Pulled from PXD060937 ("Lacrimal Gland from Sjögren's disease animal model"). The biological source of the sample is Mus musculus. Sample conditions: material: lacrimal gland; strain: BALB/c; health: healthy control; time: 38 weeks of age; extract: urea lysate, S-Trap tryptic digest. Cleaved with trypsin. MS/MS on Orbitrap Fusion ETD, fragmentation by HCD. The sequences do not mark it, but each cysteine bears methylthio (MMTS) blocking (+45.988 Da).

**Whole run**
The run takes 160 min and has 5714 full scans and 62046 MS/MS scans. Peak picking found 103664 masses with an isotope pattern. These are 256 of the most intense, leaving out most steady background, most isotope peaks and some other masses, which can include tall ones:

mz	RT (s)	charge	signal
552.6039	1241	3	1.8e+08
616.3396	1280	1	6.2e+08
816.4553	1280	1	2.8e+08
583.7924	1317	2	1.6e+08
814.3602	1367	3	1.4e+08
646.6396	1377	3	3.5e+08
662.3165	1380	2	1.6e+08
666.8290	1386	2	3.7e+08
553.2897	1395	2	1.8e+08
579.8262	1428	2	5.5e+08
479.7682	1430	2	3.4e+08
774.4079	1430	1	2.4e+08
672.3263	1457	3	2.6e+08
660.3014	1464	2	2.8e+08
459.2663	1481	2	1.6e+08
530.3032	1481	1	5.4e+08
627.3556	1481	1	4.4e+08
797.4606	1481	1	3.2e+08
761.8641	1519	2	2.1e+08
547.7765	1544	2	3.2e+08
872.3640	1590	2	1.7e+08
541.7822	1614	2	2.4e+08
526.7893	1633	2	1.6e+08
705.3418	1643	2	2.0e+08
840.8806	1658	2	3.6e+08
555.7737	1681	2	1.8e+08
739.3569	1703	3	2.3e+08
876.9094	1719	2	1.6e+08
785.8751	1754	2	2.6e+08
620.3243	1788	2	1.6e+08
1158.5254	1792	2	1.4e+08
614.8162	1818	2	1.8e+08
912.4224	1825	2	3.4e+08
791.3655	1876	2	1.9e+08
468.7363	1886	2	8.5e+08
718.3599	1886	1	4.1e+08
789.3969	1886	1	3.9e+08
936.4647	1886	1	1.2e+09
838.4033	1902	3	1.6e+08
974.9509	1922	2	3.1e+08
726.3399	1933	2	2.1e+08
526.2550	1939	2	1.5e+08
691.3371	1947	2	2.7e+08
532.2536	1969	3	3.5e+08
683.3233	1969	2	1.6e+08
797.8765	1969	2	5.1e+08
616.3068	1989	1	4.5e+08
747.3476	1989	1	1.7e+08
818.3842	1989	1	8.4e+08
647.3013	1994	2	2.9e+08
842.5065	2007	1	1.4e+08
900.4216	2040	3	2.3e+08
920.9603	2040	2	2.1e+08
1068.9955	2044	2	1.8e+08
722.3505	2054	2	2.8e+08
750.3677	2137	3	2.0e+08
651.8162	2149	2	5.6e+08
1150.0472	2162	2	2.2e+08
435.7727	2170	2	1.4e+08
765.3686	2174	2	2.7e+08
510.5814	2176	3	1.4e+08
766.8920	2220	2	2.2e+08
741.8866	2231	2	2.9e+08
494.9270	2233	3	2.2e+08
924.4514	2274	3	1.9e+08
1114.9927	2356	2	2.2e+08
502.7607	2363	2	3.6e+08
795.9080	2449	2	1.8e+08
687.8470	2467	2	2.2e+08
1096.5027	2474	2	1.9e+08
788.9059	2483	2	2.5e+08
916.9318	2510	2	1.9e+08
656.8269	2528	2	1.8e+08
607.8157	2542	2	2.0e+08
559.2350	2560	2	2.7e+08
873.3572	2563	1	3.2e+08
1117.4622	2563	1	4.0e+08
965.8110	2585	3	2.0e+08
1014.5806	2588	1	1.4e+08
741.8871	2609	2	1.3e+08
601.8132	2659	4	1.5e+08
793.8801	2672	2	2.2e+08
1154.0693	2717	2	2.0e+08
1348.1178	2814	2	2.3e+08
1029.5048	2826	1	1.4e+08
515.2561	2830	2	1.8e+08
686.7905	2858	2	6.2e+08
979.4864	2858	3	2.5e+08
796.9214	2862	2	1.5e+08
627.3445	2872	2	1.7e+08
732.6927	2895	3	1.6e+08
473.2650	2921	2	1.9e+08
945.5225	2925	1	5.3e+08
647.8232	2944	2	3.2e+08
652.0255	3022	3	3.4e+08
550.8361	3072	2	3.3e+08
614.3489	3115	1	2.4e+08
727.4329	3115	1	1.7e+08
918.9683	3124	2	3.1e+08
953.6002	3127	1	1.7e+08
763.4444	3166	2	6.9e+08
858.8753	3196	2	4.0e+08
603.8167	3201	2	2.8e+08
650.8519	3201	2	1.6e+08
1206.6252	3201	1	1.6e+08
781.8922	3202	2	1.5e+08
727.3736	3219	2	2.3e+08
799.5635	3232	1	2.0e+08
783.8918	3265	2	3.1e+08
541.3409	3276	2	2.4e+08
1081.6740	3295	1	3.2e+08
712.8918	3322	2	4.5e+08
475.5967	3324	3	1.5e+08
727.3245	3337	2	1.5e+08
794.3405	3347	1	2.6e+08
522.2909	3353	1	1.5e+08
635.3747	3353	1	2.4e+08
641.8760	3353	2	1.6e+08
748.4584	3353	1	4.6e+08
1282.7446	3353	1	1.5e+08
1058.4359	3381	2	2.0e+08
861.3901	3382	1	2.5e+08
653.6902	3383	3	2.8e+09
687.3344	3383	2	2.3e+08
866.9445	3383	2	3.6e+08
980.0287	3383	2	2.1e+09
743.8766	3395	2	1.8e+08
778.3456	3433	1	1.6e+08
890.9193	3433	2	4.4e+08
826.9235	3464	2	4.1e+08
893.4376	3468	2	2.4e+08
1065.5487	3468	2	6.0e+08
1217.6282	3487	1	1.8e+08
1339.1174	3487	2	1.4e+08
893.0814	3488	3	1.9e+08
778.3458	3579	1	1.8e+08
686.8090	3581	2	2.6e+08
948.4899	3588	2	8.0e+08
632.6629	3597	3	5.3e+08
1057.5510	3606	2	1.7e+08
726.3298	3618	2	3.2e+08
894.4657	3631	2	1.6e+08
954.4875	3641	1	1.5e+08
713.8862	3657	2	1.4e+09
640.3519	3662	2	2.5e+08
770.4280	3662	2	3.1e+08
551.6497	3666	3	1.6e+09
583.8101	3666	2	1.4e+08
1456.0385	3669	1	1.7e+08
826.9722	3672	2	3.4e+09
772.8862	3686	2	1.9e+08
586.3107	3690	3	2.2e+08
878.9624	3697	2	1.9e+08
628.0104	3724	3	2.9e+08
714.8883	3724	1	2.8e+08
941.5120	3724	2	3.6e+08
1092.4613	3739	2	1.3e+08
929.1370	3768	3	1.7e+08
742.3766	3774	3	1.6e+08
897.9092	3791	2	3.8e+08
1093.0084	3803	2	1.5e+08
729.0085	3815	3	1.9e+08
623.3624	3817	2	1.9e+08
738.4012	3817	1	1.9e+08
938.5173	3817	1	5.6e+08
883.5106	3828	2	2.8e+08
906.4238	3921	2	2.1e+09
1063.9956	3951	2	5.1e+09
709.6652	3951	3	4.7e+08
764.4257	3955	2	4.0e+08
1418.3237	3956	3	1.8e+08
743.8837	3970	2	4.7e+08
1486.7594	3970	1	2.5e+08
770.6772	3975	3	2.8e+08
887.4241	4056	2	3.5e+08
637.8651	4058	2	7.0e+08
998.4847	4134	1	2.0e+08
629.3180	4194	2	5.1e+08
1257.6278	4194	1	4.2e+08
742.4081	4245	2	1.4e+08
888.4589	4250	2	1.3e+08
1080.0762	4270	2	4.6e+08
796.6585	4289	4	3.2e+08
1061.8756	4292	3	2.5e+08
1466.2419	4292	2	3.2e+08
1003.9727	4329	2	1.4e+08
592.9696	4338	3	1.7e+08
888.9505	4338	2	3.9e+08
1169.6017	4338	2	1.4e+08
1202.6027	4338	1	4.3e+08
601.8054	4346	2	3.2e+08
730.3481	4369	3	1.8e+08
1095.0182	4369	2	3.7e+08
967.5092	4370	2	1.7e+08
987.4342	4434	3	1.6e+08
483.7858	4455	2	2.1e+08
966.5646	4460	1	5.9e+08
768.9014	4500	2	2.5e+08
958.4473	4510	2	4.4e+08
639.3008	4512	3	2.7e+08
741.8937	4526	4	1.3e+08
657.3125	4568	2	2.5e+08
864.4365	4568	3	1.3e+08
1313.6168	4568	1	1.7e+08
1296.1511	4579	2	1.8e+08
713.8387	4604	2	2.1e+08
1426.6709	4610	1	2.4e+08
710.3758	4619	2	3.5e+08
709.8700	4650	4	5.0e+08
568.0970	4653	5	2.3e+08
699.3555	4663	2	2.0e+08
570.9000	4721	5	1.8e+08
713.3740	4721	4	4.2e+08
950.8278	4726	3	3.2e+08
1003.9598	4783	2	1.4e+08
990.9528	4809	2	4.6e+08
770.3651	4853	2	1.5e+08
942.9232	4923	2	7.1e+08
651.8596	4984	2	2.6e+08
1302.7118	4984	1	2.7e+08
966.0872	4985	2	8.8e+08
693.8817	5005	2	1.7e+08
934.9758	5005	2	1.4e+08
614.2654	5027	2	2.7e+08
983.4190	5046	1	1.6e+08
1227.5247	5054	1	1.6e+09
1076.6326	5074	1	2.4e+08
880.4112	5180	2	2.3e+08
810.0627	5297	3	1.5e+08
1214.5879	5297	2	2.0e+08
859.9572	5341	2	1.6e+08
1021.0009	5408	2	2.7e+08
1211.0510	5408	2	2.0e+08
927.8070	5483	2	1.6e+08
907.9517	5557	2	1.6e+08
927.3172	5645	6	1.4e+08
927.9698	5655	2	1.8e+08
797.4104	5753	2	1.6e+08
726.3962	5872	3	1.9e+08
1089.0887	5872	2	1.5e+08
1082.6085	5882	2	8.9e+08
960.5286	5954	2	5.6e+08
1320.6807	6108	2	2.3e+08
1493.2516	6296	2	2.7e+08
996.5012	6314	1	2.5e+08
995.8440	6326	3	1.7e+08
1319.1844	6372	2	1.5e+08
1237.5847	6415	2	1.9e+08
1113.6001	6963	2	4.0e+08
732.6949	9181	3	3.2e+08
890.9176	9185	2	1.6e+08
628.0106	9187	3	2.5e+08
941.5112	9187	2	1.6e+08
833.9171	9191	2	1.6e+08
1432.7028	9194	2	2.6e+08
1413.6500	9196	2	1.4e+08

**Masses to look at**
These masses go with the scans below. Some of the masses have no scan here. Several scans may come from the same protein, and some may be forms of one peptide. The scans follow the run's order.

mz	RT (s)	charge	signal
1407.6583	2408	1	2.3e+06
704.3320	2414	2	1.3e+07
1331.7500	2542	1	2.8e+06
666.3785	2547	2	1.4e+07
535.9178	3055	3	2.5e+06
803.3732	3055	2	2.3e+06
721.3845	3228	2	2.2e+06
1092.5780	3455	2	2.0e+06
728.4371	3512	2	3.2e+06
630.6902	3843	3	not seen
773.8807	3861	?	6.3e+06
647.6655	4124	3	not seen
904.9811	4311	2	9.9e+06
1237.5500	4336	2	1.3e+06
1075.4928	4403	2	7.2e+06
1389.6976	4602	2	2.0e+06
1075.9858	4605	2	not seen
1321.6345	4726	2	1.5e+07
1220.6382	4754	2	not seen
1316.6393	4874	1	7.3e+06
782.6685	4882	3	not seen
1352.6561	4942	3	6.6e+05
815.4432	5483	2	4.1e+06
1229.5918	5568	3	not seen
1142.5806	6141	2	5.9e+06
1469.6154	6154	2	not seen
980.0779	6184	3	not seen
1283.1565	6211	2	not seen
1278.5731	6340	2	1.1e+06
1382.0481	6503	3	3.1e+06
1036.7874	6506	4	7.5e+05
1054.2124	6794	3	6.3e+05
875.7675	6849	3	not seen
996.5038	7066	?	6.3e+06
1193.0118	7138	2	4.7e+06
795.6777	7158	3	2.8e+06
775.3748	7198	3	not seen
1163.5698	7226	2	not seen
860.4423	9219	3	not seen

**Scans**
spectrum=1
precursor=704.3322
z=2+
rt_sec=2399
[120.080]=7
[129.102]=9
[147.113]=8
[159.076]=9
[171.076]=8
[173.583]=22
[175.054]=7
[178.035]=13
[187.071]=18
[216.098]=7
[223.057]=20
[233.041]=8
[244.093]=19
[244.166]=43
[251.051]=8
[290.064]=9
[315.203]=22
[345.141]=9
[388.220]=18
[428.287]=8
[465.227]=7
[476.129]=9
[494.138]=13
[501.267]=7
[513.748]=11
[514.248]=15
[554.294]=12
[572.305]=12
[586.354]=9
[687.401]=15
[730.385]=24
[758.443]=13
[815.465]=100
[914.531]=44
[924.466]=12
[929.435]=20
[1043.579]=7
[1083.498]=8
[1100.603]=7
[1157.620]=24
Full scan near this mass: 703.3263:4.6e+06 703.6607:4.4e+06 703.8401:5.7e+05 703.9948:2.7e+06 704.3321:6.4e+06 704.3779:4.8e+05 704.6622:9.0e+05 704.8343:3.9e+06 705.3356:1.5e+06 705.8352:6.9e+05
Suggested sequence: CTGGEVGATSALAPK - confident
Protein: Large ribosomal subunit protein uL11 (Rpl12, P35979)
Peak annotations:
129.10 y1-18
147.11 y1
159.08 int. TG
187.07 int. GE
216.10 int. TGG
223.06 a2
233.04 b2-18
244.09 int. GGE
244.17 y2
251.05 b2
290.06 b3-18
315.20 y3
345.14 int. TGGE
428.29 y4
476.13 b5-18
494.14 b5
586.35 y6
687.40 y7
758.44 y8
815.47 y9
914.53 y10
1043.58 y11
1100.60 y12
1157.62 y13

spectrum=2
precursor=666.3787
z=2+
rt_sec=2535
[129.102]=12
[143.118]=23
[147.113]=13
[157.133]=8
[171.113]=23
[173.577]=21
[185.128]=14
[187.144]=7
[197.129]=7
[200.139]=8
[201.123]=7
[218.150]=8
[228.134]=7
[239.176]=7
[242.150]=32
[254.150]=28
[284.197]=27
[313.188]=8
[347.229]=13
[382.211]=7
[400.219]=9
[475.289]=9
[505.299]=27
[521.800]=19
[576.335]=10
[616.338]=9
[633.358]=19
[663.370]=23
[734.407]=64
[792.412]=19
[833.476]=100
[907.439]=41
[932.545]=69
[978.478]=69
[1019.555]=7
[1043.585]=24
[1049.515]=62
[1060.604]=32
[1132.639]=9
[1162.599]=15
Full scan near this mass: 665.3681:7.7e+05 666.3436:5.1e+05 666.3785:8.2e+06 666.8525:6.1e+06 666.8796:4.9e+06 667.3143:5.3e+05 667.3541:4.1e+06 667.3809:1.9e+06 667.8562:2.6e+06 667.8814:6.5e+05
Suggested sequence: GTIQVVTQGTSLK - confident
Protein: D-3-phosphoglycerate dehydrogenase (Phgdh, Q61753)
Peak annotations:
129.10 y1-18
147.11 y1
200.14 int. QV-28
201.12 int. VT
228.13 int. QV
242.15 int. IQ
254.15 b3-18
347.23 y3
382.21 b4-18
400.22 b4
505.30 y5
521.80 y10-18^2
616.34 y6-17
633.36 y6
734.41 y7
833.48 y8
932.55 y9
1043.59 y10-17
1060.60 y10
Likely also present: GILAADESTGSIAK (2+, m/z 666.85): b2 171.11, y2 218.15, b3 284.20, y5 475.29, y6 576.34, y7 663.37, y8 792.41, y9 907.44, y10 978.48, y11 1049.52, y12 1162.60

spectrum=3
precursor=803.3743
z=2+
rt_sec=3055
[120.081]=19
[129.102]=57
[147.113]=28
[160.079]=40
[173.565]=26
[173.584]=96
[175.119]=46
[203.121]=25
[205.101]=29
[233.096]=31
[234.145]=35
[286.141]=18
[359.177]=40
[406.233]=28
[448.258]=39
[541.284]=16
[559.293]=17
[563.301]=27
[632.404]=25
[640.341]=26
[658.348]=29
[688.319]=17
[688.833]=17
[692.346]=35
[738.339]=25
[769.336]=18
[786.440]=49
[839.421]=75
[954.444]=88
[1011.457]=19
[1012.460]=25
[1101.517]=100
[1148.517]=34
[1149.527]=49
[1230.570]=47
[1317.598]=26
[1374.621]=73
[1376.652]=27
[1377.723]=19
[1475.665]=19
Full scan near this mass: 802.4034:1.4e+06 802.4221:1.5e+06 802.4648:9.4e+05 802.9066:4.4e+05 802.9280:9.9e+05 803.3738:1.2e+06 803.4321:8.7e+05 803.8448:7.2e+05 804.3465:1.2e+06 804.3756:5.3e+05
Suggested sequence: MVQVHELSCEGISK - confident
Protein: Protein transport protein Sec23B (Sec23b, Q9D662)
Peak annotations:
129.10 y1-18
147.11 y1
203.12 a2
234.15 y2
359.18 b3
688.32 y12^2
769.34 y7
1011.46 y9
1148.52 y10
1230.57 y11-17
Likely also present: MTGSEFDFEEMKR (2+, m/z 803.85): y1 175.12, b2 233.10, y4 563.30, y5 692.35, y7 954.44, y8 1101.52, y12 1475.67

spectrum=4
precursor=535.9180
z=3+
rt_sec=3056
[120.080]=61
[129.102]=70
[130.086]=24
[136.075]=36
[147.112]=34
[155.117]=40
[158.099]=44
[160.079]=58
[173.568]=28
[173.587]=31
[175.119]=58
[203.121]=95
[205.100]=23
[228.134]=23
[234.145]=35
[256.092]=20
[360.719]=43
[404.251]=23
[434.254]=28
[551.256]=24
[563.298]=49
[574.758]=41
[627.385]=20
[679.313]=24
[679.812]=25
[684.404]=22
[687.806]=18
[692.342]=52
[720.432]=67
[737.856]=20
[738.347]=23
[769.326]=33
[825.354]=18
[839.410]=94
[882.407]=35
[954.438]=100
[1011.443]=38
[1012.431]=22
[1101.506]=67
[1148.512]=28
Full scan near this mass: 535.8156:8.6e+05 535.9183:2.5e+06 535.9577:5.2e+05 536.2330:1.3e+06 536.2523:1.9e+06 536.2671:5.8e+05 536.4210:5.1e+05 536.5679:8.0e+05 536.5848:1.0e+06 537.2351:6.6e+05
Same neutral mass as scan 3, in a different charge state and at about the same time. The peaks in common include scan 3's y1, y2, y7, y9 and y10.
Suggested sequence: MVQVHELSCEGISK - confident
Protein: Protein transport protein Sec23B (Sec23b, Q9D662)
Peak annotations:
129.10 y1-18
130.09 y1-17
147.11 y1
203.12 a2
234.15 y2
404.25 y4
574.76 y10^2
679.31 y12-18^2
679.81 y12-17^2
737.86 y13^2
769.33 y7
882.41 y8
1011.44 y9
1148.51 y10
Likely also present: MTGSEFDFEEMKR (3+, m/z 536.23): y1 175.12, y3 434.25, y4 563.30, y5 692.34, y6 839.41, y7 954.44, y8 1101.51

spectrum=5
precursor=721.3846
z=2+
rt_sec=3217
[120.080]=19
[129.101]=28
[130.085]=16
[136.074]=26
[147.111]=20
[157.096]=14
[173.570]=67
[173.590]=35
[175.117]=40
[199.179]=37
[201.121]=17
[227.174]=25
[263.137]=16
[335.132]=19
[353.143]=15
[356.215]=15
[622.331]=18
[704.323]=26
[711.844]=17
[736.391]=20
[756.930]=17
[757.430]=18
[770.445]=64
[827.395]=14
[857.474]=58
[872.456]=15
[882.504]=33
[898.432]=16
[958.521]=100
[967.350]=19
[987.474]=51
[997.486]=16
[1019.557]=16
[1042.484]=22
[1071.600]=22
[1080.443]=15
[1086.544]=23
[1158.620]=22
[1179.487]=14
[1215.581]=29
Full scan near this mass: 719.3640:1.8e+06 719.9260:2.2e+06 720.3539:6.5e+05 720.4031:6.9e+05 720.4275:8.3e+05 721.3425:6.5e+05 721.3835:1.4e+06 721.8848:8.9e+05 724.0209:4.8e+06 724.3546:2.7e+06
Suggested sequence: no reliable match

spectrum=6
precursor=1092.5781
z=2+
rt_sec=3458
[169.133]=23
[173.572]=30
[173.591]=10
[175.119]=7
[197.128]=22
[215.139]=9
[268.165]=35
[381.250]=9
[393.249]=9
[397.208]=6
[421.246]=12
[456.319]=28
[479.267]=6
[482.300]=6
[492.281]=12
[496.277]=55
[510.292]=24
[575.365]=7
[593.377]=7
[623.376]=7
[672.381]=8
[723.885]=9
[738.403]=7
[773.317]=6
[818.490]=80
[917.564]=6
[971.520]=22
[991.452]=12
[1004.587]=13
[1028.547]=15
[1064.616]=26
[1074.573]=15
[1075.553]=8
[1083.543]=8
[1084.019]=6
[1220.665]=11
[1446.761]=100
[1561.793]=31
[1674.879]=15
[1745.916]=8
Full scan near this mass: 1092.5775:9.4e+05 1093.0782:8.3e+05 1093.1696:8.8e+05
Suggested sequence: ELPVALDPESESVPQHPVIK - confident
Protein: Predicted gene 12887 (Gm12887, B1AVM1)
Peak annotations:
169.13 int. PV-28
197.13 int. PV
215.14 a2
268.17 int. PVA
381.25 int. LPVA
397.21 int. ALDP
421.25 b4-18
456.32 y4
482.30 a5
492.28 b5-18
496.28 int. PVALD
510.29 b5
593.38 y5
623.38 b6
672.38 int. PQHPVI
723.89 y13^2
738.40 b7
818.49 y7
917.56 y8
971.52 y18^2
1004.59 y9
1220.67 y11
1446.76 y13
1561.79 y14
1674.88 y15
1745.92 y16

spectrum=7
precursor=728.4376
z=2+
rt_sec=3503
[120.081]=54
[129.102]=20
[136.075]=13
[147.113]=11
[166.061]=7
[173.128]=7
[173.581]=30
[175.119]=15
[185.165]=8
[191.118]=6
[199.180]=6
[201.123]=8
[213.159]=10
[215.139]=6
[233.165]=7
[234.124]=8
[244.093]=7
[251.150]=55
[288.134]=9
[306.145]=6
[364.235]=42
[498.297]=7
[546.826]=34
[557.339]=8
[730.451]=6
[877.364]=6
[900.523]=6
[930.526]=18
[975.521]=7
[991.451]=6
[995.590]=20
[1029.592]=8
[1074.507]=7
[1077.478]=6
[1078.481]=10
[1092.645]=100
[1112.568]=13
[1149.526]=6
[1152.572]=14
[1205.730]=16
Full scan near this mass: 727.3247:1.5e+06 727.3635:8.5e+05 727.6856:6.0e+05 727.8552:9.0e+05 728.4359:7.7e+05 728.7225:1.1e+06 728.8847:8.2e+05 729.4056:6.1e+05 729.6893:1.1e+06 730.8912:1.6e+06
Suggested sequence: LHLPPEIVPATLR - probable
Protein: Small ribosomal subunit protein eS10 (Rps10, P63325)
Peak annotations:
175.12 y1
185.17 int. IV-28
213.16 int. IV
215.14 int. TL
251.15 b2
364.24 b3
498.30 y9^2
546.83 y10^2
557.34 y5
995.59 y9
1092.65 y10
1205.73 y11

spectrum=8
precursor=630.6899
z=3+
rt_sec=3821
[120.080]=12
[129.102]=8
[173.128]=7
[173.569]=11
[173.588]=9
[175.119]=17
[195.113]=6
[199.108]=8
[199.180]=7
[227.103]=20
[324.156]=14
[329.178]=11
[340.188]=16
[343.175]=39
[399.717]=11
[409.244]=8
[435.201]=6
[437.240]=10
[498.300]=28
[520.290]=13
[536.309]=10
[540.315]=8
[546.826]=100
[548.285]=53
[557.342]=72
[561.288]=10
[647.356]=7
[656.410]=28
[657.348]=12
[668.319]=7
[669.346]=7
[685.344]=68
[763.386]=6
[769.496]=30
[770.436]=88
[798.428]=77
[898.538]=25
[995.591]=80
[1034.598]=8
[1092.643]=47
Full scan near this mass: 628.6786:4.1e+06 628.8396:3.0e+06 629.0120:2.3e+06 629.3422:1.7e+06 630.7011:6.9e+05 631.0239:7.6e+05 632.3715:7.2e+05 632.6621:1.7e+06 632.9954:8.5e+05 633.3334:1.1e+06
Against scan 7, the neutral mass is about 434.19 Da heavier. Recurring here: that scan's y1, y5, y9, y9^2, y10 and y10^2. Moved by the same mass: that scan's b2 to 685.34 (b5 here), b3 to 798.43 (b6 here).
Suggested sequence: RDYLHLPPEIVPATLR - confident
Protein: Small ribosomal subunit protein eS10 (Rps10, P63325)
Peak annotations:
175.12 y1
195.11 int. PP
199.11 int. PE-28
227.10 int. PE
324.16 int. PPE
340.19 int. PEI
343.18 b5^2
399.72 b6^2
435.20 b3
437.24 int. LPPE
498.30 y9^2
520.29 a4
536.31 int. PPEIV
540.32 y5-17
546.83 y10^2
548.29 b4
557.34 y5
561.29 b9^2
656.41 y6
657.35 a5
668.32 b5-17
685.34 b5
769.50 y7
770.44 a6
798.43 b6
898.54 y8
995.59 y9
1092.64 y10

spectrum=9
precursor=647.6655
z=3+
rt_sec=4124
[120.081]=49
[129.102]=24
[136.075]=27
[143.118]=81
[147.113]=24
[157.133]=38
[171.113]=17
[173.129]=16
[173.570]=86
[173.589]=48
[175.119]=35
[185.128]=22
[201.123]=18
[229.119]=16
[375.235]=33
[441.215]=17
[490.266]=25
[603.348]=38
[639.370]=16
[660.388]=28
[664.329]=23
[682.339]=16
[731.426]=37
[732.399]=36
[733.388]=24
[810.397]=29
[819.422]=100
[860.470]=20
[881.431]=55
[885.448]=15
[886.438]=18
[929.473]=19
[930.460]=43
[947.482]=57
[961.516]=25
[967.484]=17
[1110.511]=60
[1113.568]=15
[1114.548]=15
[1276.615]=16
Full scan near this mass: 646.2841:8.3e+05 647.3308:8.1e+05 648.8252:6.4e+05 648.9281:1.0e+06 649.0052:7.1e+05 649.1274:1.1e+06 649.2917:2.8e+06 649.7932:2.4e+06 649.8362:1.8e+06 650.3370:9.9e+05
Suggested sequence: MAQHTIQALQSELDSLR - confident
Protein: Protein CASP (Cux1, P70403)
Peak annotations:
157.13 int. AL-28
173.13 int. SL-28
175.12 y1
185.13 int. AL
201.12 int. SL
229.12 int. LD
375.24 y3
441.22 b8^2
490.27 y4
603.35 y5
664.33 b6-18
682.34 b6
732.40 y6
810.40 b7
819.42 y7
881.43 b8
929.47 y8-18
930.46 y8-17
947.48 y8

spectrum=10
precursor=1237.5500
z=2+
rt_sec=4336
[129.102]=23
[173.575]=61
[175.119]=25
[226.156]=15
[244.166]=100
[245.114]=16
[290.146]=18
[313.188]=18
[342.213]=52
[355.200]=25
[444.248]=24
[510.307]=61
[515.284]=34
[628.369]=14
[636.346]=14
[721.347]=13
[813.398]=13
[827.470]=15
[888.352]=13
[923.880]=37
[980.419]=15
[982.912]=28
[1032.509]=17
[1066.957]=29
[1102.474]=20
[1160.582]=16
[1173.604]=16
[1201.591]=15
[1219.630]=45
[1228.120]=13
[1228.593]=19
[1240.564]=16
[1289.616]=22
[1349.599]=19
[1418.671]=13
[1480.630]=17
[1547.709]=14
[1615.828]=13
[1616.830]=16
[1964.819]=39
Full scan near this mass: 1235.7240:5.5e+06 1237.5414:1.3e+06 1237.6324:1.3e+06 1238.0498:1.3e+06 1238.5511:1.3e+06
Suggested sequence: KAAAPAPEEEMDECEQALAAEPK - confident
Protein: Elongation factor 1-gamma (Eef1g, Q9D8N0)
Peak annotations:
129.10 y1-18
226.16 y2-18
244.17 y2
313.19 int. QAL
342.21 b4
355.20 y3-18
444.25 y4
510.31 b6
515.28 y5
628.37 y6
827.47 y8
888.35 b16^2
923.88 b17^2
980.42 b18^2
982.91 y17^2
1066.96 y19^2
1102.47 y20^2
1240.56 b12
1349.60 y12
1480.63 y13
1964.82 y17

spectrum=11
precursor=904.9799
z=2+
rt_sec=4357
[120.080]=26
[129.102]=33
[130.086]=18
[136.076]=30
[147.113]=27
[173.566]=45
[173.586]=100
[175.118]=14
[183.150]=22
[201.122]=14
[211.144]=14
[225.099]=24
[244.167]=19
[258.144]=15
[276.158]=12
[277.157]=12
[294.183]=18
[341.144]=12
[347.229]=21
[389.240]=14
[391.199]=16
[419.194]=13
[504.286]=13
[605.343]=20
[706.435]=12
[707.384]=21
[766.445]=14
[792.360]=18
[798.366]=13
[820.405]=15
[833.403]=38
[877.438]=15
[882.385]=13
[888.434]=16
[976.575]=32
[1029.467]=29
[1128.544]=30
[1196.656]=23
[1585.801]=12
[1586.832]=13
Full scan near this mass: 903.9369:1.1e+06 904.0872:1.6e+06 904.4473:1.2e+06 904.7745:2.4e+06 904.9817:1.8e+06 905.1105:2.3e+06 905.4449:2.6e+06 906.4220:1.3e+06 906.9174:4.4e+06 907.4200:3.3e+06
Suggested sequence: HSQFIGYPITLYLEK - confident
Protein: Heat shock protein HSP 90-beta (Hsp90ab1, P11499)
Peak annotations:
120.08 F immonium
129.10 y1-18
130.09 y1-17
136.08 Y immonium
147.11 y1
225.10 b2
258.14 y2-18
276.16 y2
389.24 y3
766.45 y6
833.40 b7
976.58 y8
1196.66 y10

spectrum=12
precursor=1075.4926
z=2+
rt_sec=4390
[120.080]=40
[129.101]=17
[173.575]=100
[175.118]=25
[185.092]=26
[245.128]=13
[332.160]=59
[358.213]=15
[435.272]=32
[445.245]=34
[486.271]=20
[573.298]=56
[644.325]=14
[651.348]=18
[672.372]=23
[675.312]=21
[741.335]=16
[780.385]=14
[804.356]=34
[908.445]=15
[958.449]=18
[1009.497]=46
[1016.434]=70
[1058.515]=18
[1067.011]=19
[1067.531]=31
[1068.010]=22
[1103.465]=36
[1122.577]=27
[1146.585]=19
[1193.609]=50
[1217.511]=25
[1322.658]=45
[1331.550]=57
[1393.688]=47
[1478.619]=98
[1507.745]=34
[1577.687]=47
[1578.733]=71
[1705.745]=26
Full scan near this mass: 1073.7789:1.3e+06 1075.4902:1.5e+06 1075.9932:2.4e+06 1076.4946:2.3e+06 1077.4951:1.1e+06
Suggested sequence: SPFLQVFNNSPDESSYYR - confident
Protein: Protein transport protein Sec23B (Sec23b, Q9D662) (or a close relative)
Peak annotations:
120.08 F immonium
175.12 y1
185.09 b2
245.13 int. PF
332.16 b3
358.21 int. PFL
445.25 b4
486.27 int. PFLQ
573.30 b5
672.37 b6
675.31 y5
804.36 y6
1016.43 y8
1103.47 y9
1217.51 y10
1331.55 y11
1478.62 y12
1577.69 y13
1705.75 y14
Likely also present: KSDLEANAEALTQETDFLR (2+, m/z 1076.03): y3 435.27, b6 644.33, y5 651.35, y6 780.39, y7 908.45, b9 958.45, y8 1009.50, y9 1122.58, y10 1193.61, y11 1322.66, y12 1393.69, y13 1507.75

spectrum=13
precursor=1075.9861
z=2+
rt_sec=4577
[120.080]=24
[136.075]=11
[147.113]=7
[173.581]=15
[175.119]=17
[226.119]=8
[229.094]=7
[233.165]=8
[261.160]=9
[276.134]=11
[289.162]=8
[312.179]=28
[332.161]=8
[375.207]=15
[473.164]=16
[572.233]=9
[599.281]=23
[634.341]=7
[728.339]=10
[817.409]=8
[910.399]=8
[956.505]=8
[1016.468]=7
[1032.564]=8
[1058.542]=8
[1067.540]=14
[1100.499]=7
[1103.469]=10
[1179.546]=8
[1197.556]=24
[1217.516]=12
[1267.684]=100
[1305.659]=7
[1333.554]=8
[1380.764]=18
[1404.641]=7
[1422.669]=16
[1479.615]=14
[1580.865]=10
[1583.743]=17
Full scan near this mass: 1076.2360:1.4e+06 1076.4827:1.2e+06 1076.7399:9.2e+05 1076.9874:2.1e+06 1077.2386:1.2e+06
Relative to scan 12, the neutral mass is about 0.99 Da heavier. Recurring here: scan 12's b3, y1, y9 and y10. Moved by the same mass: scan 12's y12 to 1479.62.
Suggested sequence: SPFLQVFN(deam)NSPDESSYYR - likely
Protein: Protein transport protein Sec23B (Sec23b, Q9D662) (or a close relative), if the peptide is right
Peak annotations:
120.08 F immonium
136.08 Y immonium
175.12 y1
332.16 b3
910.40 y15^2
1103.47 y9
1217.52 y10
1479.62 y12

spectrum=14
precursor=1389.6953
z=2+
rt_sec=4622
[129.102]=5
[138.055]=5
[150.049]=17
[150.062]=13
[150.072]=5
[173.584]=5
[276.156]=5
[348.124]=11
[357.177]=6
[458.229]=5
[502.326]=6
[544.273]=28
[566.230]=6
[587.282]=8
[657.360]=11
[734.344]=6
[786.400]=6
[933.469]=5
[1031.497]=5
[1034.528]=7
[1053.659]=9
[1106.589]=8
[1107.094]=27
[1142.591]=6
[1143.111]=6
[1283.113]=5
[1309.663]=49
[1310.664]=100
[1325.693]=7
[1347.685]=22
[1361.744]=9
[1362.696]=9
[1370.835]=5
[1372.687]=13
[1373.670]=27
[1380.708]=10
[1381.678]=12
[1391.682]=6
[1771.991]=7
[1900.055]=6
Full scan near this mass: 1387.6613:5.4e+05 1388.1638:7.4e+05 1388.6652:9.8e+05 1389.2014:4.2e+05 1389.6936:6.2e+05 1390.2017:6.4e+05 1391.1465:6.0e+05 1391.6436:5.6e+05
Suggested sequence: SMEFAPSEGAGTQDSTKPLEVLLLEK isolated at M+1 - possible / SMEFAPSEGAGTQ(deam)DSTKPLEVLLLEK - unlikely
Protein: Protein CASP (Cux1, P70403), if the peptide is right
Peak annotations under the best match:
129.10 y1-18
276.16 y2
348.12 b3
502.33 y4
566.23 b5
1053.66 y9
1106.59 y21^2
1107.09 y21^2 13C

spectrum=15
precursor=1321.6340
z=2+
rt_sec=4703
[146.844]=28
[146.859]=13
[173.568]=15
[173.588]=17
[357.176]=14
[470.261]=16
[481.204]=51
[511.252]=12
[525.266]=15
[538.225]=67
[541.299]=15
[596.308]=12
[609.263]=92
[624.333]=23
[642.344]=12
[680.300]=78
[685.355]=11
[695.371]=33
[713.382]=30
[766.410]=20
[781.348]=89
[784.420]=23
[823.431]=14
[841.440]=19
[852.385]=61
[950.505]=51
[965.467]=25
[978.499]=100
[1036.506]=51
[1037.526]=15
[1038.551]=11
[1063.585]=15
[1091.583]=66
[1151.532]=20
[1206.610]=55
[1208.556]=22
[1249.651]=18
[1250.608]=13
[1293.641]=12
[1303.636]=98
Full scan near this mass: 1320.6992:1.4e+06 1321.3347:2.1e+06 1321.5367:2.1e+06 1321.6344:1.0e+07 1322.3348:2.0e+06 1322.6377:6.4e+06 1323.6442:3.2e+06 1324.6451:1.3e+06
Suggested sequence: QEPGLGFSFELTEQQKEFQATAR isolated at M+1 - unlikely / QEPGLGFSFELTEQQ(deam)KEFQATAR - unlikely / QEPGLGFSFELTEQ(deam)QKEFQATAR - unlikely / Q(deam)EPGLGFSFELTEQQKEFQATAR - unlikely
Protein: Medium-chain specific acyl-CoA dehydrogenase, mitochondrial (Acadm, P45952), if the peptide is right
Peak annotations under the best match:
525.27 b5
766.41 y13-18^2
950.51 y8
1206.61 y10

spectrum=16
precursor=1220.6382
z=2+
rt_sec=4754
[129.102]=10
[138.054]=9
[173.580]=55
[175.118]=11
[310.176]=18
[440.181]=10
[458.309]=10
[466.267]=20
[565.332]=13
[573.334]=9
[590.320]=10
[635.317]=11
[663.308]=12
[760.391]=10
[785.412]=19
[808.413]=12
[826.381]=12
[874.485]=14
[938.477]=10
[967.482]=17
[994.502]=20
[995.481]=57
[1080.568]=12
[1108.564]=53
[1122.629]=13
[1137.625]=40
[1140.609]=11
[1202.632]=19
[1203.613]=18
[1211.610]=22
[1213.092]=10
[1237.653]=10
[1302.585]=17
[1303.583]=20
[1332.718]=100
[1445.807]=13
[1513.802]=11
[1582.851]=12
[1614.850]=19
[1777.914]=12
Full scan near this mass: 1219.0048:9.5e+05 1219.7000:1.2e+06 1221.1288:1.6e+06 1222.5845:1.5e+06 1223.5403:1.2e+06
Suggested sequence: DVLQSVSEHIPATAALNEVGVYK - probable
Protein: RAD50-interacting protein 1 (Rint1, Q8BZ36)
Peak annotations:
129.10 y1-18
310.18 y2
466.27 y4
565.33 y5
760.39 b15^2
808.41 y7
938.48 b18^2
967.48 a9
995.48 b9
1080.57 a10
1108.56 b10
1332.72 y13
1445.81 y14
1582.85 y15
1614.85 b16-18

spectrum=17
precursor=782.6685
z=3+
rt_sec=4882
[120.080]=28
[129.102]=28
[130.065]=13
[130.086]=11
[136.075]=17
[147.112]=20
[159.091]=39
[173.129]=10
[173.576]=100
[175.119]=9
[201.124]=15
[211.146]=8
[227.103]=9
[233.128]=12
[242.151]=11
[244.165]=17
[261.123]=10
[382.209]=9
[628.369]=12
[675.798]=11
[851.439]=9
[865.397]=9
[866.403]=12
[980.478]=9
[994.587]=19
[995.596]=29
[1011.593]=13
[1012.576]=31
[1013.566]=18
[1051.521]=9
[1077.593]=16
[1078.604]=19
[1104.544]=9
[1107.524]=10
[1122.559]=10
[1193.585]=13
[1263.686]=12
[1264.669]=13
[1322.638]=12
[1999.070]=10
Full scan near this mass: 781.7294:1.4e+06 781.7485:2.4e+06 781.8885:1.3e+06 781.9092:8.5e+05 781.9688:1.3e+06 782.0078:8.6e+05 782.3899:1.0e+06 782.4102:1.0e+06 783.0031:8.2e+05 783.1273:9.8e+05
Compared with scan 10, this peptide measures about 128.10 Da lighter. The peaks in common include scan 10's y2 and y6. Moved by the same mass: scan 10's b6 to 382.21 (b5 here).
Suggested sequence: AAAPAPEEEMDECEQALAAEPK - possible
Protein: Elongation factor 1-gamma (Eef1g, Q9D8N0), if the peptide is right
Peak annotations:
129.10 y1-18
130.09 y1-17
147.11 y1
244.17 y2
382.21 b5
628.37 y6
866.40 b9

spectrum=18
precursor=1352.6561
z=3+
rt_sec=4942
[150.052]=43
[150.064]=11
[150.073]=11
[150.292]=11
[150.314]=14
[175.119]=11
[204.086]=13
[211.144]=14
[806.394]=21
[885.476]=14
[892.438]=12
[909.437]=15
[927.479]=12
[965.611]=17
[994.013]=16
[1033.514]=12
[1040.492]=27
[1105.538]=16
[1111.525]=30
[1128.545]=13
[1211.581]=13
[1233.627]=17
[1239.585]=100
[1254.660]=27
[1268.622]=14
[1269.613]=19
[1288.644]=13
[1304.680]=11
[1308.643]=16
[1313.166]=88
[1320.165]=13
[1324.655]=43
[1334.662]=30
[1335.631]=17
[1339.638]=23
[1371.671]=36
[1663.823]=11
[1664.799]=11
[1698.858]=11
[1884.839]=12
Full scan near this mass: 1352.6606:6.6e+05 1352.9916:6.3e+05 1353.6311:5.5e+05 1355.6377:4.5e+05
Suggested sequence: VNPSQTHNNLYAWGQETGAPILTDDVSLQVFM(ox)DHLK isolated at M+1 - probable
Protein: Protein transport protein Sec23B (Sec23b, Q9D662)
Peak annotations:
806.39 y6
994.01 y17^2
1033.51 y8
1105.54 b10
1233.63 y10
1268.62 b11
1339.64 b12
1663.82 y14

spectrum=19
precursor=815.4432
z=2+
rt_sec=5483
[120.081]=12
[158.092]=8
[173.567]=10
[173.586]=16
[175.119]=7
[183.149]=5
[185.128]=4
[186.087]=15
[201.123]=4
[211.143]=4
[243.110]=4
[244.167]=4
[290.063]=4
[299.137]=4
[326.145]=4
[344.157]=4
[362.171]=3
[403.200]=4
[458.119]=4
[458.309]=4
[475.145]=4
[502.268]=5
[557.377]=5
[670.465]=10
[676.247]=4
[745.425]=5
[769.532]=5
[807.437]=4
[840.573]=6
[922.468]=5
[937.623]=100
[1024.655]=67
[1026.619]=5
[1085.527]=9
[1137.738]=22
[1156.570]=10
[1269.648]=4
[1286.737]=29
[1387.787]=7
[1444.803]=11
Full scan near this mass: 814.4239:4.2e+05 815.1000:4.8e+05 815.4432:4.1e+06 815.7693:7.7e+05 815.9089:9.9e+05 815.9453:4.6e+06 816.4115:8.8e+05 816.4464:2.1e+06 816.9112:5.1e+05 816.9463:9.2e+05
Suggested sequence: NAGTCLSPAVIVGLLR - confident
Protein: D-3-phosphoglycerate dehydrogenase (Phgdh, Q61753)
Peak annotations:
158.09 a2
175.12 y1
186.09 b2
201.12 int. LS
243.11 b3
326.15 b4-18
344.16 b4
458.31 y4
475.15 b5-18
557.38 y5
670.47 y6
676.25 b7-17
769.53 y7
840.57 y8
937.62 y9
1024.66 y10
1137.74 y11
1286.74 y12
1387.79 y13
1444.80 y14

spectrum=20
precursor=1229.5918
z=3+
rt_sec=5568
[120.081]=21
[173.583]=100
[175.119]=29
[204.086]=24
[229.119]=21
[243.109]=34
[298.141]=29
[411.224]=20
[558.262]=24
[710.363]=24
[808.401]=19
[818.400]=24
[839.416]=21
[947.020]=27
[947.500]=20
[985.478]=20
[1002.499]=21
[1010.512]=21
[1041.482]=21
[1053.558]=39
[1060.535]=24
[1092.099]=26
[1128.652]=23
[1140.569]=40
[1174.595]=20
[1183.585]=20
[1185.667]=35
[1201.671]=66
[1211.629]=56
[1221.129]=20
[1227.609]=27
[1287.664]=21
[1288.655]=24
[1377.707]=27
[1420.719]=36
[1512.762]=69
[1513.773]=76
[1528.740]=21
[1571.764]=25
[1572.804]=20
Suggested sequence: NQFPPAYAGISEVNQPAELM(ox)PQFSTIEYMIQR isolated at M+1 - possible / NQFPPAYAGISEVNQP(ox)AELMPQFSTIEYMIQR isolated at M+1 - unlikely
Protein: Protein transport protein Sec23B (Sec23b, Q9D662), if the peptide is right
Peak annotations under the best match:
120.08 F immonium
175.12 y1
243.11 b2
298.14 int. PAE
411.22 int. PAEL
558.26 int. PAELM(ox)
710.36 y5
839.42 y6
1053.56 y8
1140.57 y9
1287.66 y10
1512.76 y12
1513.77 y12 13C

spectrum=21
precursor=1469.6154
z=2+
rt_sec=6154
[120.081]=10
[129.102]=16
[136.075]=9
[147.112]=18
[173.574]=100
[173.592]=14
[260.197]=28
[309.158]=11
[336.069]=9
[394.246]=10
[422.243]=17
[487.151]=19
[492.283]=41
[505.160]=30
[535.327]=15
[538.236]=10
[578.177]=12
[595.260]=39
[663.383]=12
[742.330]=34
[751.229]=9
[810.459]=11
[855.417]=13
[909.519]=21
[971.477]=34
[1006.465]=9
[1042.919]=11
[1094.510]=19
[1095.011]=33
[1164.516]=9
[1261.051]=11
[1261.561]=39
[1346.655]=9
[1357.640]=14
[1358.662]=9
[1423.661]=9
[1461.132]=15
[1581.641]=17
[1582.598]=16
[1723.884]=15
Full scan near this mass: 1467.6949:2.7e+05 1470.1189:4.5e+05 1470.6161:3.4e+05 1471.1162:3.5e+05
Suggested sequence: (ac)-MEDSMDMDMSPLRPQNYLFGCELK - confident
Protein: Nucleophosmin (Npm1, Q61937)
Peak annotations:
120.08 F immonium
129.10 y1-18
136.08 Y immonium
147.11 y1
260.20 y2
336.07 int. GCE
487.15 b4-18
505.16 b4
538.24 y4
595.26 y5
742.33 y6
751.23 b6
855.42 y7
971.48 y16^2
1094.51 y18^2
1095.01 y18^2 13C
1261.05 y21^2
1357.64 y11
1461.13 parent-17^2
1723.88 y14

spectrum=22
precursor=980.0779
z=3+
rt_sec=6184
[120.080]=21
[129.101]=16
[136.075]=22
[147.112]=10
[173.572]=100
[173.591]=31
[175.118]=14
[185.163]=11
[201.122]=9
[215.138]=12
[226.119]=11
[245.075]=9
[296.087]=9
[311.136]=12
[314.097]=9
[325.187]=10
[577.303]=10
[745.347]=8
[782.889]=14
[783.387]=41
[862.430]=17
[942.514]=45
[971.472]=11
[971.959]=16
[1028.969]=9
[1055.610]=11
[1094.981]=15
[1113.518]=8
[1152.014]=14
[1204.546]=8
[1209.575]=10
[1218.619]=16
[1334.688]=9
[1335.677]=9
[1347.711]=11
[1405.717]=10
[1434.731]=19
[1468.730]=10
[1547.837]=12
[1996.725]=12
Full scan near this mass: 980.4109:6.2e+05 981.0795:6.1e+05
Suggested sequence: (ac)-MEDSMDMDMSPLRPQNYLFGCELK - possible
Protein: Nucleophosmin (Npm1, Q61937), if the peptide is right
Peak annotations:
120.08 F immonium
129.10 y1-18
136.08 Y immonium
147.11 y1
862.43 y14^2
971.47 y16^2
1028.97 y17^2
1152.01 y19^2

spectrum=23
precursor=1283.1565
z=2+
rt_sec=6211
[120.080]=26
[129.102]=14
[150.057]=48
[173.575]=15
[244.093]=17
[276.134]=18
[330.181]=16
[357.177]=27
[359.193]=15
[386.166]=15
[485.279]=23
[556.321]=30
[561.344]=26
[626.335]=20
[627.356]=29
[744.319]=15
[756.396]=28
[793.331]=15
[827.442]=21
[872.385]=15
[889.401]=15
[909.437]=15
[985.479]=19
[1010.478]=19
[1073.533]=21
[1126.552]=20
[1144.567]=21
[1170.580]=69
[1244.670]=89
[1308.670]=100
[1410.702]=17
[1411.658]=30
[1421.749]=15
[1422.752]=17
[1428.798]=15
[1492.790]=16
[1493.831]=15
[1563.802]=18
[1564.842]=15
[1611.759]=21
Suggested sequence: QDIFQEQLAAIPEFM(ox)NLGPLFK - probable
Protein: Coatomer subunit gamma-2 (Copg2, Q9QXK3)
Peak annotations:
120.08 F immonium
129.10 y1-18
244.09 b2
357.18 b3
386.17 int. QEQ
561.34 y5
744.32 b6-17
872.39 b7-17
889.40 b7
1073.53 b9
1126.55 b10-18
1144.57 b10
1244.67 y11-64
1308.67 y11
1421.75 y12
1422.75 y12 13C
1428.80 y13-64
1492.79 y13

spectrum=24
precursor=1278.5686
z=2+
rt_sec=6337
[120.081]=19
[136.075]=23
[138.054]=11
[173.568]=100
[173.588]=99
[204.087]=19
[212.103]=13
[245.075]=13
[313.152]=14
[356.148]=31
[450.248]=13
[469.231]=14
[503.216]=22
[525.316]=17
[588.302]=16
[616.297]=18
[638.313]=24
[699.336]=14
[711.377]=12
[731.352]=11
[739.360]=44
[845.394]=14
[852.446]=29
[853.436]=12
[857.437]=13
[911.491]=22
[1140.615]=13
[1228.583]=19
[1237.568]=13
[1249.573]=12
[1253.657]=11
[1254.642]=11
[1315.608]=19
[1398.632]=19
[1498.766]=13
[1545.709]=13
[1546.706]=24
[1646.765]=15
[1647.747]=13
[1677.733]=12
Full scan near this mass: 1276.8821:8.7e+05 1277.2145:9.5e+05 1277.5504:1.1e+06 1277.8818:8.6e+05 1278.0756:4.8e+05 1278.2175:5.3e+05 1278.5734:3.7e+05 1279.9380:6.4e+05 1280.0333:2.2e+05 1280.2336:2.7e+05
Suggested sequence: FPEELTQTFM(ox)SCNLITGMFQR isolated at M+1 - likely / FPEELTQ(deam)TFM(ox)SCNLITGMFQR - unlikely
Protein: Elongation factor 1-gamma (Eef1g, Q9D8N0)
Peak annotations under the best match:
120.08 F immonium
356.15 int. PEE
450.25 y3
469.23 int. PEEL
503.22 b4
588.30 a5
616.30 b5
638.31 y5
699.34 b6-18
739.36 y6
852.45 y7
1228.58 y10
1315.61 y11
1398.63 y12-64
1545.71 y13-64
1546.71 y13-64 13C
1646.77 y14-64

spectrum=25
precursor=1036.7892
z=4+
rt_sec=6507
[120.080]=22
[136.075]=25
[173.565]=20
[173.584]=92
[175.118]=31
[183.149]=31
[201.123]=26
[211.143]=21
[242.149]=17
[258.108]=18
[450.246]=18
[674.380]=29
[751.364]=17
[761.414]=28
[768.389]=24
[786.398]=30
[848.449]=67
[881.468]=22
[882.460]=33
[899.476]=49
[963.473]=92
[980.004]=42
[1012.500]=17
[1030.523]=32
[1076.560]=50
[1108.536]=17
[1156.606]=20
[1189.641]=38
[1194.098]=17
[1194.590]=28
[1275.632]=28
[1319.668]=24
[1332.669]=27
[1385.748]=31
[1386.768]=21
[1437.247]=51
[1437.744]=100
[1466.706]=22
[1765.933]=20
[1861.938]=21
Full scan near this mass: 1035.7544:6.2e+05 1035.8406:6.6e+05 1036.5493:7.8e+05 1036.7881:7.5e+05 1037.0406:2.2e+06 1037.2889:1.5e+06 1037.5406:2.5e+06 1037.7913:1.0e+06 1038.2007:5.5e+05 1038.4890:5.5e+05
Suggested sequence: QDLTQSLIMIQPILYSYSFHGPPEPVLLDSSSILADR - probable
Protein: Protein transport protein Sec23B (Sec23b, Q9D662)
Peak annotations:
120.08 F immonium
136.08 Y immonium
175.12 y1
183.15 int. PI-28
201.12 int. SL
211.14 int. PI
242.15 int. IQ
674.38 y6
761.41 y7
768.39 b7-18
786.40 b7
848.45 y8
881.47 b8-18
882.46 b8-17
899.48 b8
963.47 y9
1012.50 b9-18
1030.52 b9
1076.56 y10
1189.64 y11
1194.10 y22^2
1194.59 y22^2 13C
1275.63 y23^2
1385.75 y13
1437.25 y26^2
1437.74 y26^2 13C
1765.93 y17

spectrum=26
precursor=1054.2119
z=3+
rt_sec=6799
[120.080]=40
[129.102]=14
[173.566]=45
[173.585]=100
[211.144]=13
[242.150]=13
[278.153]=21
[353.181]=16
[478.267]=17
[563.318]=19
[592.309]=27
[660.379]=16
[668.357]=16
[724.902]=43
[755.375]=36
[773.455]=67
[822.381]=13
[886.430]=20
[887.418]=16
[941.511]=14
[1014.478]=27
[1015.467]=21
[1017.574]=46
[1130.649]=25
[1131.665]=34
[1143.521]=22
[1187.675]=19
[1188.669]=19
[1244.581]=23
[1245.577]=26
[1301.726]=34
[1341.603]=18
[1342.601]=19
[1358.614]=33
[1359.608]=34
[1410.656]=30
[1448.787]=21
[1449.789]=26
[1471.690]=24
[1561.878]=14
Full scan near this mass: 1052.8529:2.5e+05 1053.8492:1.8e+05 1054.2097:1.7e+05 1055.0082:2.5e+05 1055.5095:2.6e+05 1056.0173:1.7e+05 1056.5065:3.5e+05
Suggested sequence: LPPGPTPLPFIGNFLQLNTEQMYNSLMK - probable / PLPGPTPLPFIGNFLQLNTEQMYNSLMK - unlikely
Protein: Cytochrome P450 2A5 (Cyp2a5, P20852)
Peak annotations under the best match:
120.08 F immonium
129.10 y1-18
211.14 b2
242.15 int. LQ
278.15 y2
353.18 int. PGPT
478.27 y4
563.32 b6
592.31 y5
660.38 b7
755.38 y6
773.46 b8
886.43 y7
1014.48 y8
1017.57 b10
1130.65 b11
1143.52 y9
1187.68 b12
1188.67 b12 13C
1244.58 y10
1245.58 y10 13C
1301.73 b13
1341.60 y11-17
1342.60 y11-17 13C
1358.61 y11
1359.61 y11 13C
1448.79 b14
1449.79 b14 13C
1471.69 y12
1561.88 b15

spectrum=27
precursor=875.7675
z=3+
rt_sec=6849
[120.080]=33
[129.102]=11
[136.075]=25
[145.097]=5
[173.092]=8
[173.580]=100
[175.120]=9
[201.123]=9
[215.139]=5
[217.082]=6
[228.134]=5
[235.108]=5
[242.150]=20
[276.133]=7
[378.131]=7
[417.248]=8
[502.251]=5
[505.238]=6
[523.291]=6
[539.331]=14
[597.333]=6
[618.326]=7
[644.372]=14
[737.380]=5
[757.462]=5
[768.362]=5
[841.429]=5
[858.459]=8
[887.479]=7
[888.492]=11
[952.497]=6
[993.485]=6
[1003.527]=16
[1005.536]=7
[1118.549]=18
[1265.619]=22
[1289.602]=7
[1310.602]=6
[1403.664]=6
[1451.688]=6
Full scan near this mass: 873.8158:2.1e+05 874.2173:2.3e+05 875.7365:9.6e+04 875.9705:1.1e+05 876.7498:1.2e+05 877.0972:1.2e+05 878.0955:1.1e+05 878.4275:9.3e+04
Suggested sequence: LQLGQLASM(ox)ESSVFDDMINLLER - probable
Protein: RAD50-interacting protein 1 (Rint1, Q8BZ36)
Peak annotations:
120.08 F immonium
175.12 y1
242.15 b2
378.13 int. FDD
417.25 y3
523.29 b5-17
644.37 y5
757.46 y6
888.49 y7
1003.53 y8
1118.55 y9
1265.62 y10

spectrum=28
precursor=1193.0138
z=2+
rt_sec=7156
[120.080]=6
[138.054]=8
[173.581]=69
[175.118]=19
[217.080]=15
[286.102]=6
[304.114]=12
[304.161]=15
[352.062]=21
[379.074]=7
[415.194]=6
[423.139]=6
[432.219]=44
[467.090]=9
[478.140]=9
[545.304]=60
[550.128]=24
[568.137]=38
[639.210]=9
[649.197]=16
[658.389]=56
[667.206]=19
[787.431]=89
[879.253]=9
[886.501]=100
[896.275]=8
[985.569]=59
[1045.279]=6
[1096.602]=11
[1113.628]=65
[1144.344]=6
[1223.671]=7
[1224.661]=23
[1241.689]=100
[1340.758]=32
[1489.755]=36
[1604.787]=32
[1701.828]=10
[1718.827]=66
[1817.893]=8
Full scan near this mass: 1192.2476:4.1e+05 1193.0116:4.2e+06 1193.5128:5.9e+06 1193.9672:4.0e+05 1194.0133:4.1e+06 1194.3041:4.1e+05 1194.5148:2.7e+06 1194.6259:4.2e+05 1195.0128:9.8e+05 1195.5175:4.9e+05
Suggested sequence: TDSCDVNDCVQQVVELLQER - confident
Protein: Bifunctional 3'-phosphoadenosine 5'-phosphosulfate synthase 1 (Papss1, Q60967)
Peak annotations:
175.12 y1
217.08 b2
286.10 b3-18
304.11 b3
304.16 y2
352.06 int. DSC
379.07 int. NDC
415.19 y3-17
432.22 y3
467.09 int. DSCD
478.14 int. CDVN
545.30 y4
550.13 b5-18
568.14 b5
639.21 a6
649.20 b6-18
658.39 y5
667.21 b6
787.43 y6
879.25 b8-17
886.50 y7
896.28 b8
985.57 y8
1045.28 b9
1096.60 y9-17
1113.63 y9
1144.34 b10
1223.67 y10-18
1224.66 y10-17
1241.69 y10
1340.76 y11
1489.76 y12
1604.79 y13
1718.83 y14
1817.89 y15

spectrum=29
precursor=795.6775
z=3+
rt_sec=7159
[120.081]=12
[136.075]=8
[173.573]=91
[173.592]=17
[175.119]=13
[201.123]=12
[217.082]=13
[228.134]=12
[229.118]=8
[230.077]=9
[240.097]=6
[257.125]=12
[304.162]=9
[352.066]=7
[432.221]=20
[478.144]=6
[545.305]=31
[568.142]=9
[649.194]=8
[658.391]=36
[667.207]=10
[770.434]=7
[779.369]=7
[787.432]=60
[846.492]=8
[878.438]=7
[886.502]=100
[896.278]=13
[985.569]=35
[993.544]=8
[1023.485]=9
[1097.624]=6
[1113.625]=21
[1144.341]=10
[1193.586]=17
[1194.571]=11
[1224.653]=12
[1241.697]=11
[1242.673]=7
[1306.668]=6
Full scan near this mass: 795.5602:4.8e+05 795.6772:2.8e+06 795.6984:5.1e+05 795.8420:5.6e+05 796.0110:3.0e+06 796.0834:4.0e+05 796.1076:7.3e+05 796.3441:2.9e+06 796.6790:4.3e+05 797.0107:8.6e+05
Same neutral mass as scan 28, in a different charge state and at about the same time. Shared peaks include scan 28's y3, y4, y5, y6, y7, y8, y9 and y10.
Suggested sequence: TDSCDVNDCVQQVVELLQER - confident
Protein: Bifunctional 3'-phosphoadenosine 5'-phosphosulfate synthase 1 (Papss1, Q60967)
Peak annotations:
175.12 y1
201.12 int. VE-28
217.08 b2
228.13 int. VQ
229.12 int. VE
230.08 int. ND
257.13 int. QQ
304.16 y2
352.07 int. DSC
432.22 y3
478.14 int. CDVN
545.31 y4
568.14 b5
649.19 b6-18
658.39 y5
667.21 b6
787.43 y6
886.50 y7
896.28 b8
985.57 y8
1113.63 y9
1144.34 b10
1224.65 y10-17
1241.70 y10

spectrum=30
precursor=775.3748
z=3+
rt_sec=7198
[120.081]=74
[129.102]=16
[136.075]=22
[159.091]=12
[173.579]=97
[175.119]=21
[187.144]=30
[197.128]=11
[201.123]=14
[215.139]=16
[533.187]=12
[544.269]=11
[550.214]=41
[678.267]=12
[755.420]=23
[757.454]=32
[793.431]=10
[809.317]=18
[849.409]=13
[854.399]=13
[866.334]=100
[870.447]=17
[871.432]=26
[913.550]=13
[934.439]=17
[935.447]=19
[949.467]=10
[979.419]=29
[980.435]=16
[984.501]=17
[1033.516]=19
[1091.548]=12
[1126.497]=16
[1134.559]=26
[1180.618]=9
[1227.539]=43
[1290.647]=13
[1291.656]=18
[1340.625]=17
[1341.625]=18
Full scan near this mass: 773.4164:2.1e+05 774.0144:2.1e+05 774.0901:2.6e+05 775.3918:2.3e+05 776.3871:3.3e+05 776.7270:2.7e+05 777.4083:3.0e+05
Suggested sequence: TLEEAVNNIITFLGMQPCER - confident
Protein: Coatomer subunit gamma-2 (Copg2, Q9QXK3)
Peak annotations:
120.08 F immonium
175.12 y1
187.14 a2
197.13 b2-18
215.14 b2
533.19 y4-17
544.27 b5
550.21 y4
678.27 y5
809.32 y6
854.40 b8-17
866.33 y7
871.43 b8
979.42 y8
984.50 b9
1126.50 y9
1180.62 b11-18
1227.54 y10
1340.63 y11
1341.63 y11 13C

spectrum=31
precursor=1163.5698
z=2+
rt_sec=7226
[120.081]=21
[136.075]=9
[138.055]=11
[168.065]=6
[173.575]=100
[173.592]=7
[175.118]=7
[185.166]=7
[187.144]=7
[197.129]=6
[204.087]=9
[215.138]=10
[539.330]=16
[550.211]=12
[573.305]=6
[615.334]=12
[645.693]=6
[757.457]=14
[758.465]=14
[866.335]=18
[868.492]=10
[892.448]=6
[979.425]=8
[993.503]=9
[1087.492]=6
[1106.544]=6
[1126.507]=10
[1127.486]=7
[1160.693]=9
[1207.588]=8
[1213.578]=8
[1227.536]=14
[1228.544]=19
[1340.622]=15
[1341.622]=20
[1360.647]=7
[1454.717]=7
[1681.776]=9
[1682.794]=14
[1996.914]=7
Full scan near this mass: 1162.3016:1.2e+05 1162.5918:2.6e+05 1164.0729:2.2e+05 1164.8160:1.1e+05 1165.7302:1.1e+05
Suggested sequence: TLEEAVNNIITFLGMQPCER isolated at M+2 - likely / TLEEAVN(deam)NIITFLGMQPCER isolated at M+1 - unlikely
Protein: Coatomer subunit gamma-2 (Copg2, Q9QXK3)
Peak annotations under the best match:
120.08 F immonium
175.12 y1
187.14 a2
197.13 b2-18
215.14 b2
550.21 y4
866.34 y7
979.43 y8
1227.54 y10
1228.54 y10 13C
1340.62 y11
1341.62 y11 13C
1681.78 y14
1682.79 y14 13C

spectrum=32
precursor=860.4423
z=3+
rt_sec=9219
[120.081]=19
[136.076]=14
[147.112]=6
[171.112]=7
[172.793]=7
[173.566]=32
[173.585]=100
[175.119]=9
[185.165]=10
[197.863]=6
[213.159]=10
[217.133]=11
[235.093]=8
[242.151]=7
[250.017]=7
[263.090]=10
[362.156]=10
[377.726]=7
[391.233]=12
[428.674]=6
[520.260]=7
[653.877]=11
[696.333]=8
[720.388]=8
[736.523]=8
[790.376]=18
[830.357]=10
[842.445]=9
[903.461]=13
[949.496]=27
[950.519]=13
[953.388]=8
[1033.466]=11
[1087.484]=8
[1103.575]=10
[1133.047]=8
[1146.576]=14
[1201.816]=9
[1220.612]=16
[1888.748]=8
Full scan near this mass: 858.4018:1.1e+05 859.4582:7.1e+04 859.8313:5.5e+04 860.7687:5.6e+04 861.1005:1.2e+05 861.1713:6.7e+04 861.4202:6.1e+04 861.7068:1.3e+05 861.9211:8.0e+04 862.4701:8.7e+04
Suggested sequence: CIVVEEGKEILVGDVGATITDPFK isolated at M+1 - probable
Protein: Destrin (Dstn, Q9R0P5)
Peak annotations:
120.08 F immonium
147.11 y1
235.09 a2
263.09 b2
362.16 b3
391.23 y3
720.39 y6
949.50 y9
1033.47 b9
1220.61 y12

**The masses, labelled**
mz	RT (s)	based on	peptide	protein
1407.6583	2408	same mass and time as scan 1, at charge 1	CTGGEVGATSALAPK	Rpl12
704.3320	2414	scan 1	CTGGEVGATSALAPK	Rpl12
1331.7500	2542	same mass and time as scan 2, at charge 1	GTIQVVTQGTSLK	Phgdh
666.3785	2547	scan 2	GTIQVVTQGTSLK	Phgdh
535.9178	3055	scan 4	MVQVHELSCEGISK	Sec23b
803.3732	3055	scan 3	MVQVHELSCEGISK	Sec23b
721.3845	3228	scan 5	unlabelled	-
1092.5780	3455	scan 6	ELPVALDPESESVPQHPVIK	Predicted gene 12887 (B1AVM1)
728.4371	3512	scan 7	LHLPPEIVPATLR	Rps10
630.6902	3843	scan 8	RDYLHLPPEIVPATLR	Rps10
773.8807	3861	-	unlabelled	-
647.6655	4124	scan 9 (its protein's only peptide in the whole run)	MAQHTIQALQSELDSLR	Cux1 (rests on one peptide)
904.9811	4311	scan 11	HSQFIGYPITLYLEK	Hsp90ab1
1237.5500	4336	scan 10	KAAAPAPEEEMDECEQALAAEPK	Eef1g
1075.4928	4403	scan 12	SPFLQVFNNSPDESSYYR	Sec23b (or a close relative)
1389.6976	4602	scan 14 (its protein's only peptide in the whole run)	SMEFAPSEGAGTQDSTKPLEVLLLEK isolated at M+1 (only a guess)	Cux1, if the peptide is right (rests on one peptide)
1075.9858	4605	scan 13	SPFLQVFN(deam)NSPDESSYYR (uncertain)	Sec23b (or a close relative), if the peptide is right
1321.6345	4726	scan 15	QEPGLGFSFELTEQQKEFQATAR isolated at M+1 (only a guess)	Acadm, if the peptide is right
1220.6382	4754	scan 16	DVLQSVSEHIPATAALNEVGVYK	Rint1
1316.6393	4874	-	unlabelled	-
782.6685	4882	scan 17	AAAPAPEEEMDECEQALAAEPK (uncertain)	Eef1g, if the peptide is right
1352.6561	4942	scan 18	VNPSQTHNNLYAWGQETGAPILTDDVSLQVFM(ox)DHLK isolated at M+1	Sec23b
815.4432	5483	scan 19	NAGTCLSPAVIVGLLR	Phgdh
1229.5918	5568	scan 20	NQFPPAYAGISEVNQPAELM(ox)PQFSTIEYMIQR isolated at M+1 (uncertain)	Sec23b, if the peptide is right
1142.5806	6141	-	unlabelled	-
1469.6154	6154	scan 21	(ac)-MEDSMDMDMSPLRPQNYLFGCELK	Npm1
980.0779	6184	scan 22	(ac)-MEDSMDMDMSPLRPQNYLFGCELK (uncertain)	Npm1, if the peptide is right
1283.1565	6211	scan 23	QDIFQEQLAAIPEFM(ox)NLGPLFK	Copg2
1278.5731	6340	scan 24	FPEELTQTFM(ox)SCNLITGMFQR isolated at M+1 (uncertain)	Eef1g
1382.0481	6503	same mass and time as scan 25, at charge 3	QDLTQSLIMIQPILYSYSFHGPPEPVLLDSSSILADR	Sec23b
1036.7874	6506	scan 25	QDLTQSLIMIQPILYSYSFHGPPEPVLLDSSSILADR	Sec23b
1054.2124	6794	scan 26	LPPGPTPLPFIGNFLQLNTEQMYNSLMK	Cyp2a5
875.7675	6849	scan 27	LQLGQLASM(ox)ESSVFDDMINLLER	Rint1
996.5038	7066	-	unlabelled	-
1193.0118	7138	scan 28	TDSCDVNDCVQQVVELLQER	Papss1
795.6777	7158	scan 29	TDSCDVNDCVQQVVELLQER	Papss1
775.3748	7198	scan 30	TLEEAVNNIITFLGMQPCER	Copg2
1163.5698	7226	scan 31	TLEEAVNNIITFLGMQPCER isolated at M+2 (uncertain)	Copg2
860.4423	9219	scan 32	CIVVEEGKEILVGDVGATITDPFK isolated at M+1	Dstn

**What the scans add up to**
- Scans 2 and 19: 2 peptides of D-3-phosphoglycerate dehydrogenase (Phgdh, Q61753). These scans cover residues 352-380 of its 533 residues.
- Scans 3, 4, 12, 18 and 25: 4 peptides of Protein transport protein Sec23B (Sec23b, Q9D662). These scans cover residues 172-185, 589-606, 612-648 and 724-759 of its 767 residues. 1 of the peptides could also come from a close relative. Scans 13 and 20 may belong here too.
- Scans 7 and 8: 2 peptides of Small ribosomal subunit protein eS10 (Rps10, P63325). These scans cover residues 80-95 of its 165 residues.
- Scans 10 and 24: 2 peptides of Elongation factor 1-gamma (Eef1g, Q9D8N0). These scans cover residues 253-275 and 328-348 of its 437 residues. Scan 17 may belong here too.
- Scans 16 and 27: 2 peptides of RAD50-interacting protein 1 (Rint1, Q8BZ36). These scans cover residues 579-601 and 749-771 of its 792 residues.
- Scans 23, 30 and 31: 2 peptides of Coatomer subunit gamma-2 (Copg2, Q9QXK3). These scans cover residues 608-629 and 793-812 of its 871 residues.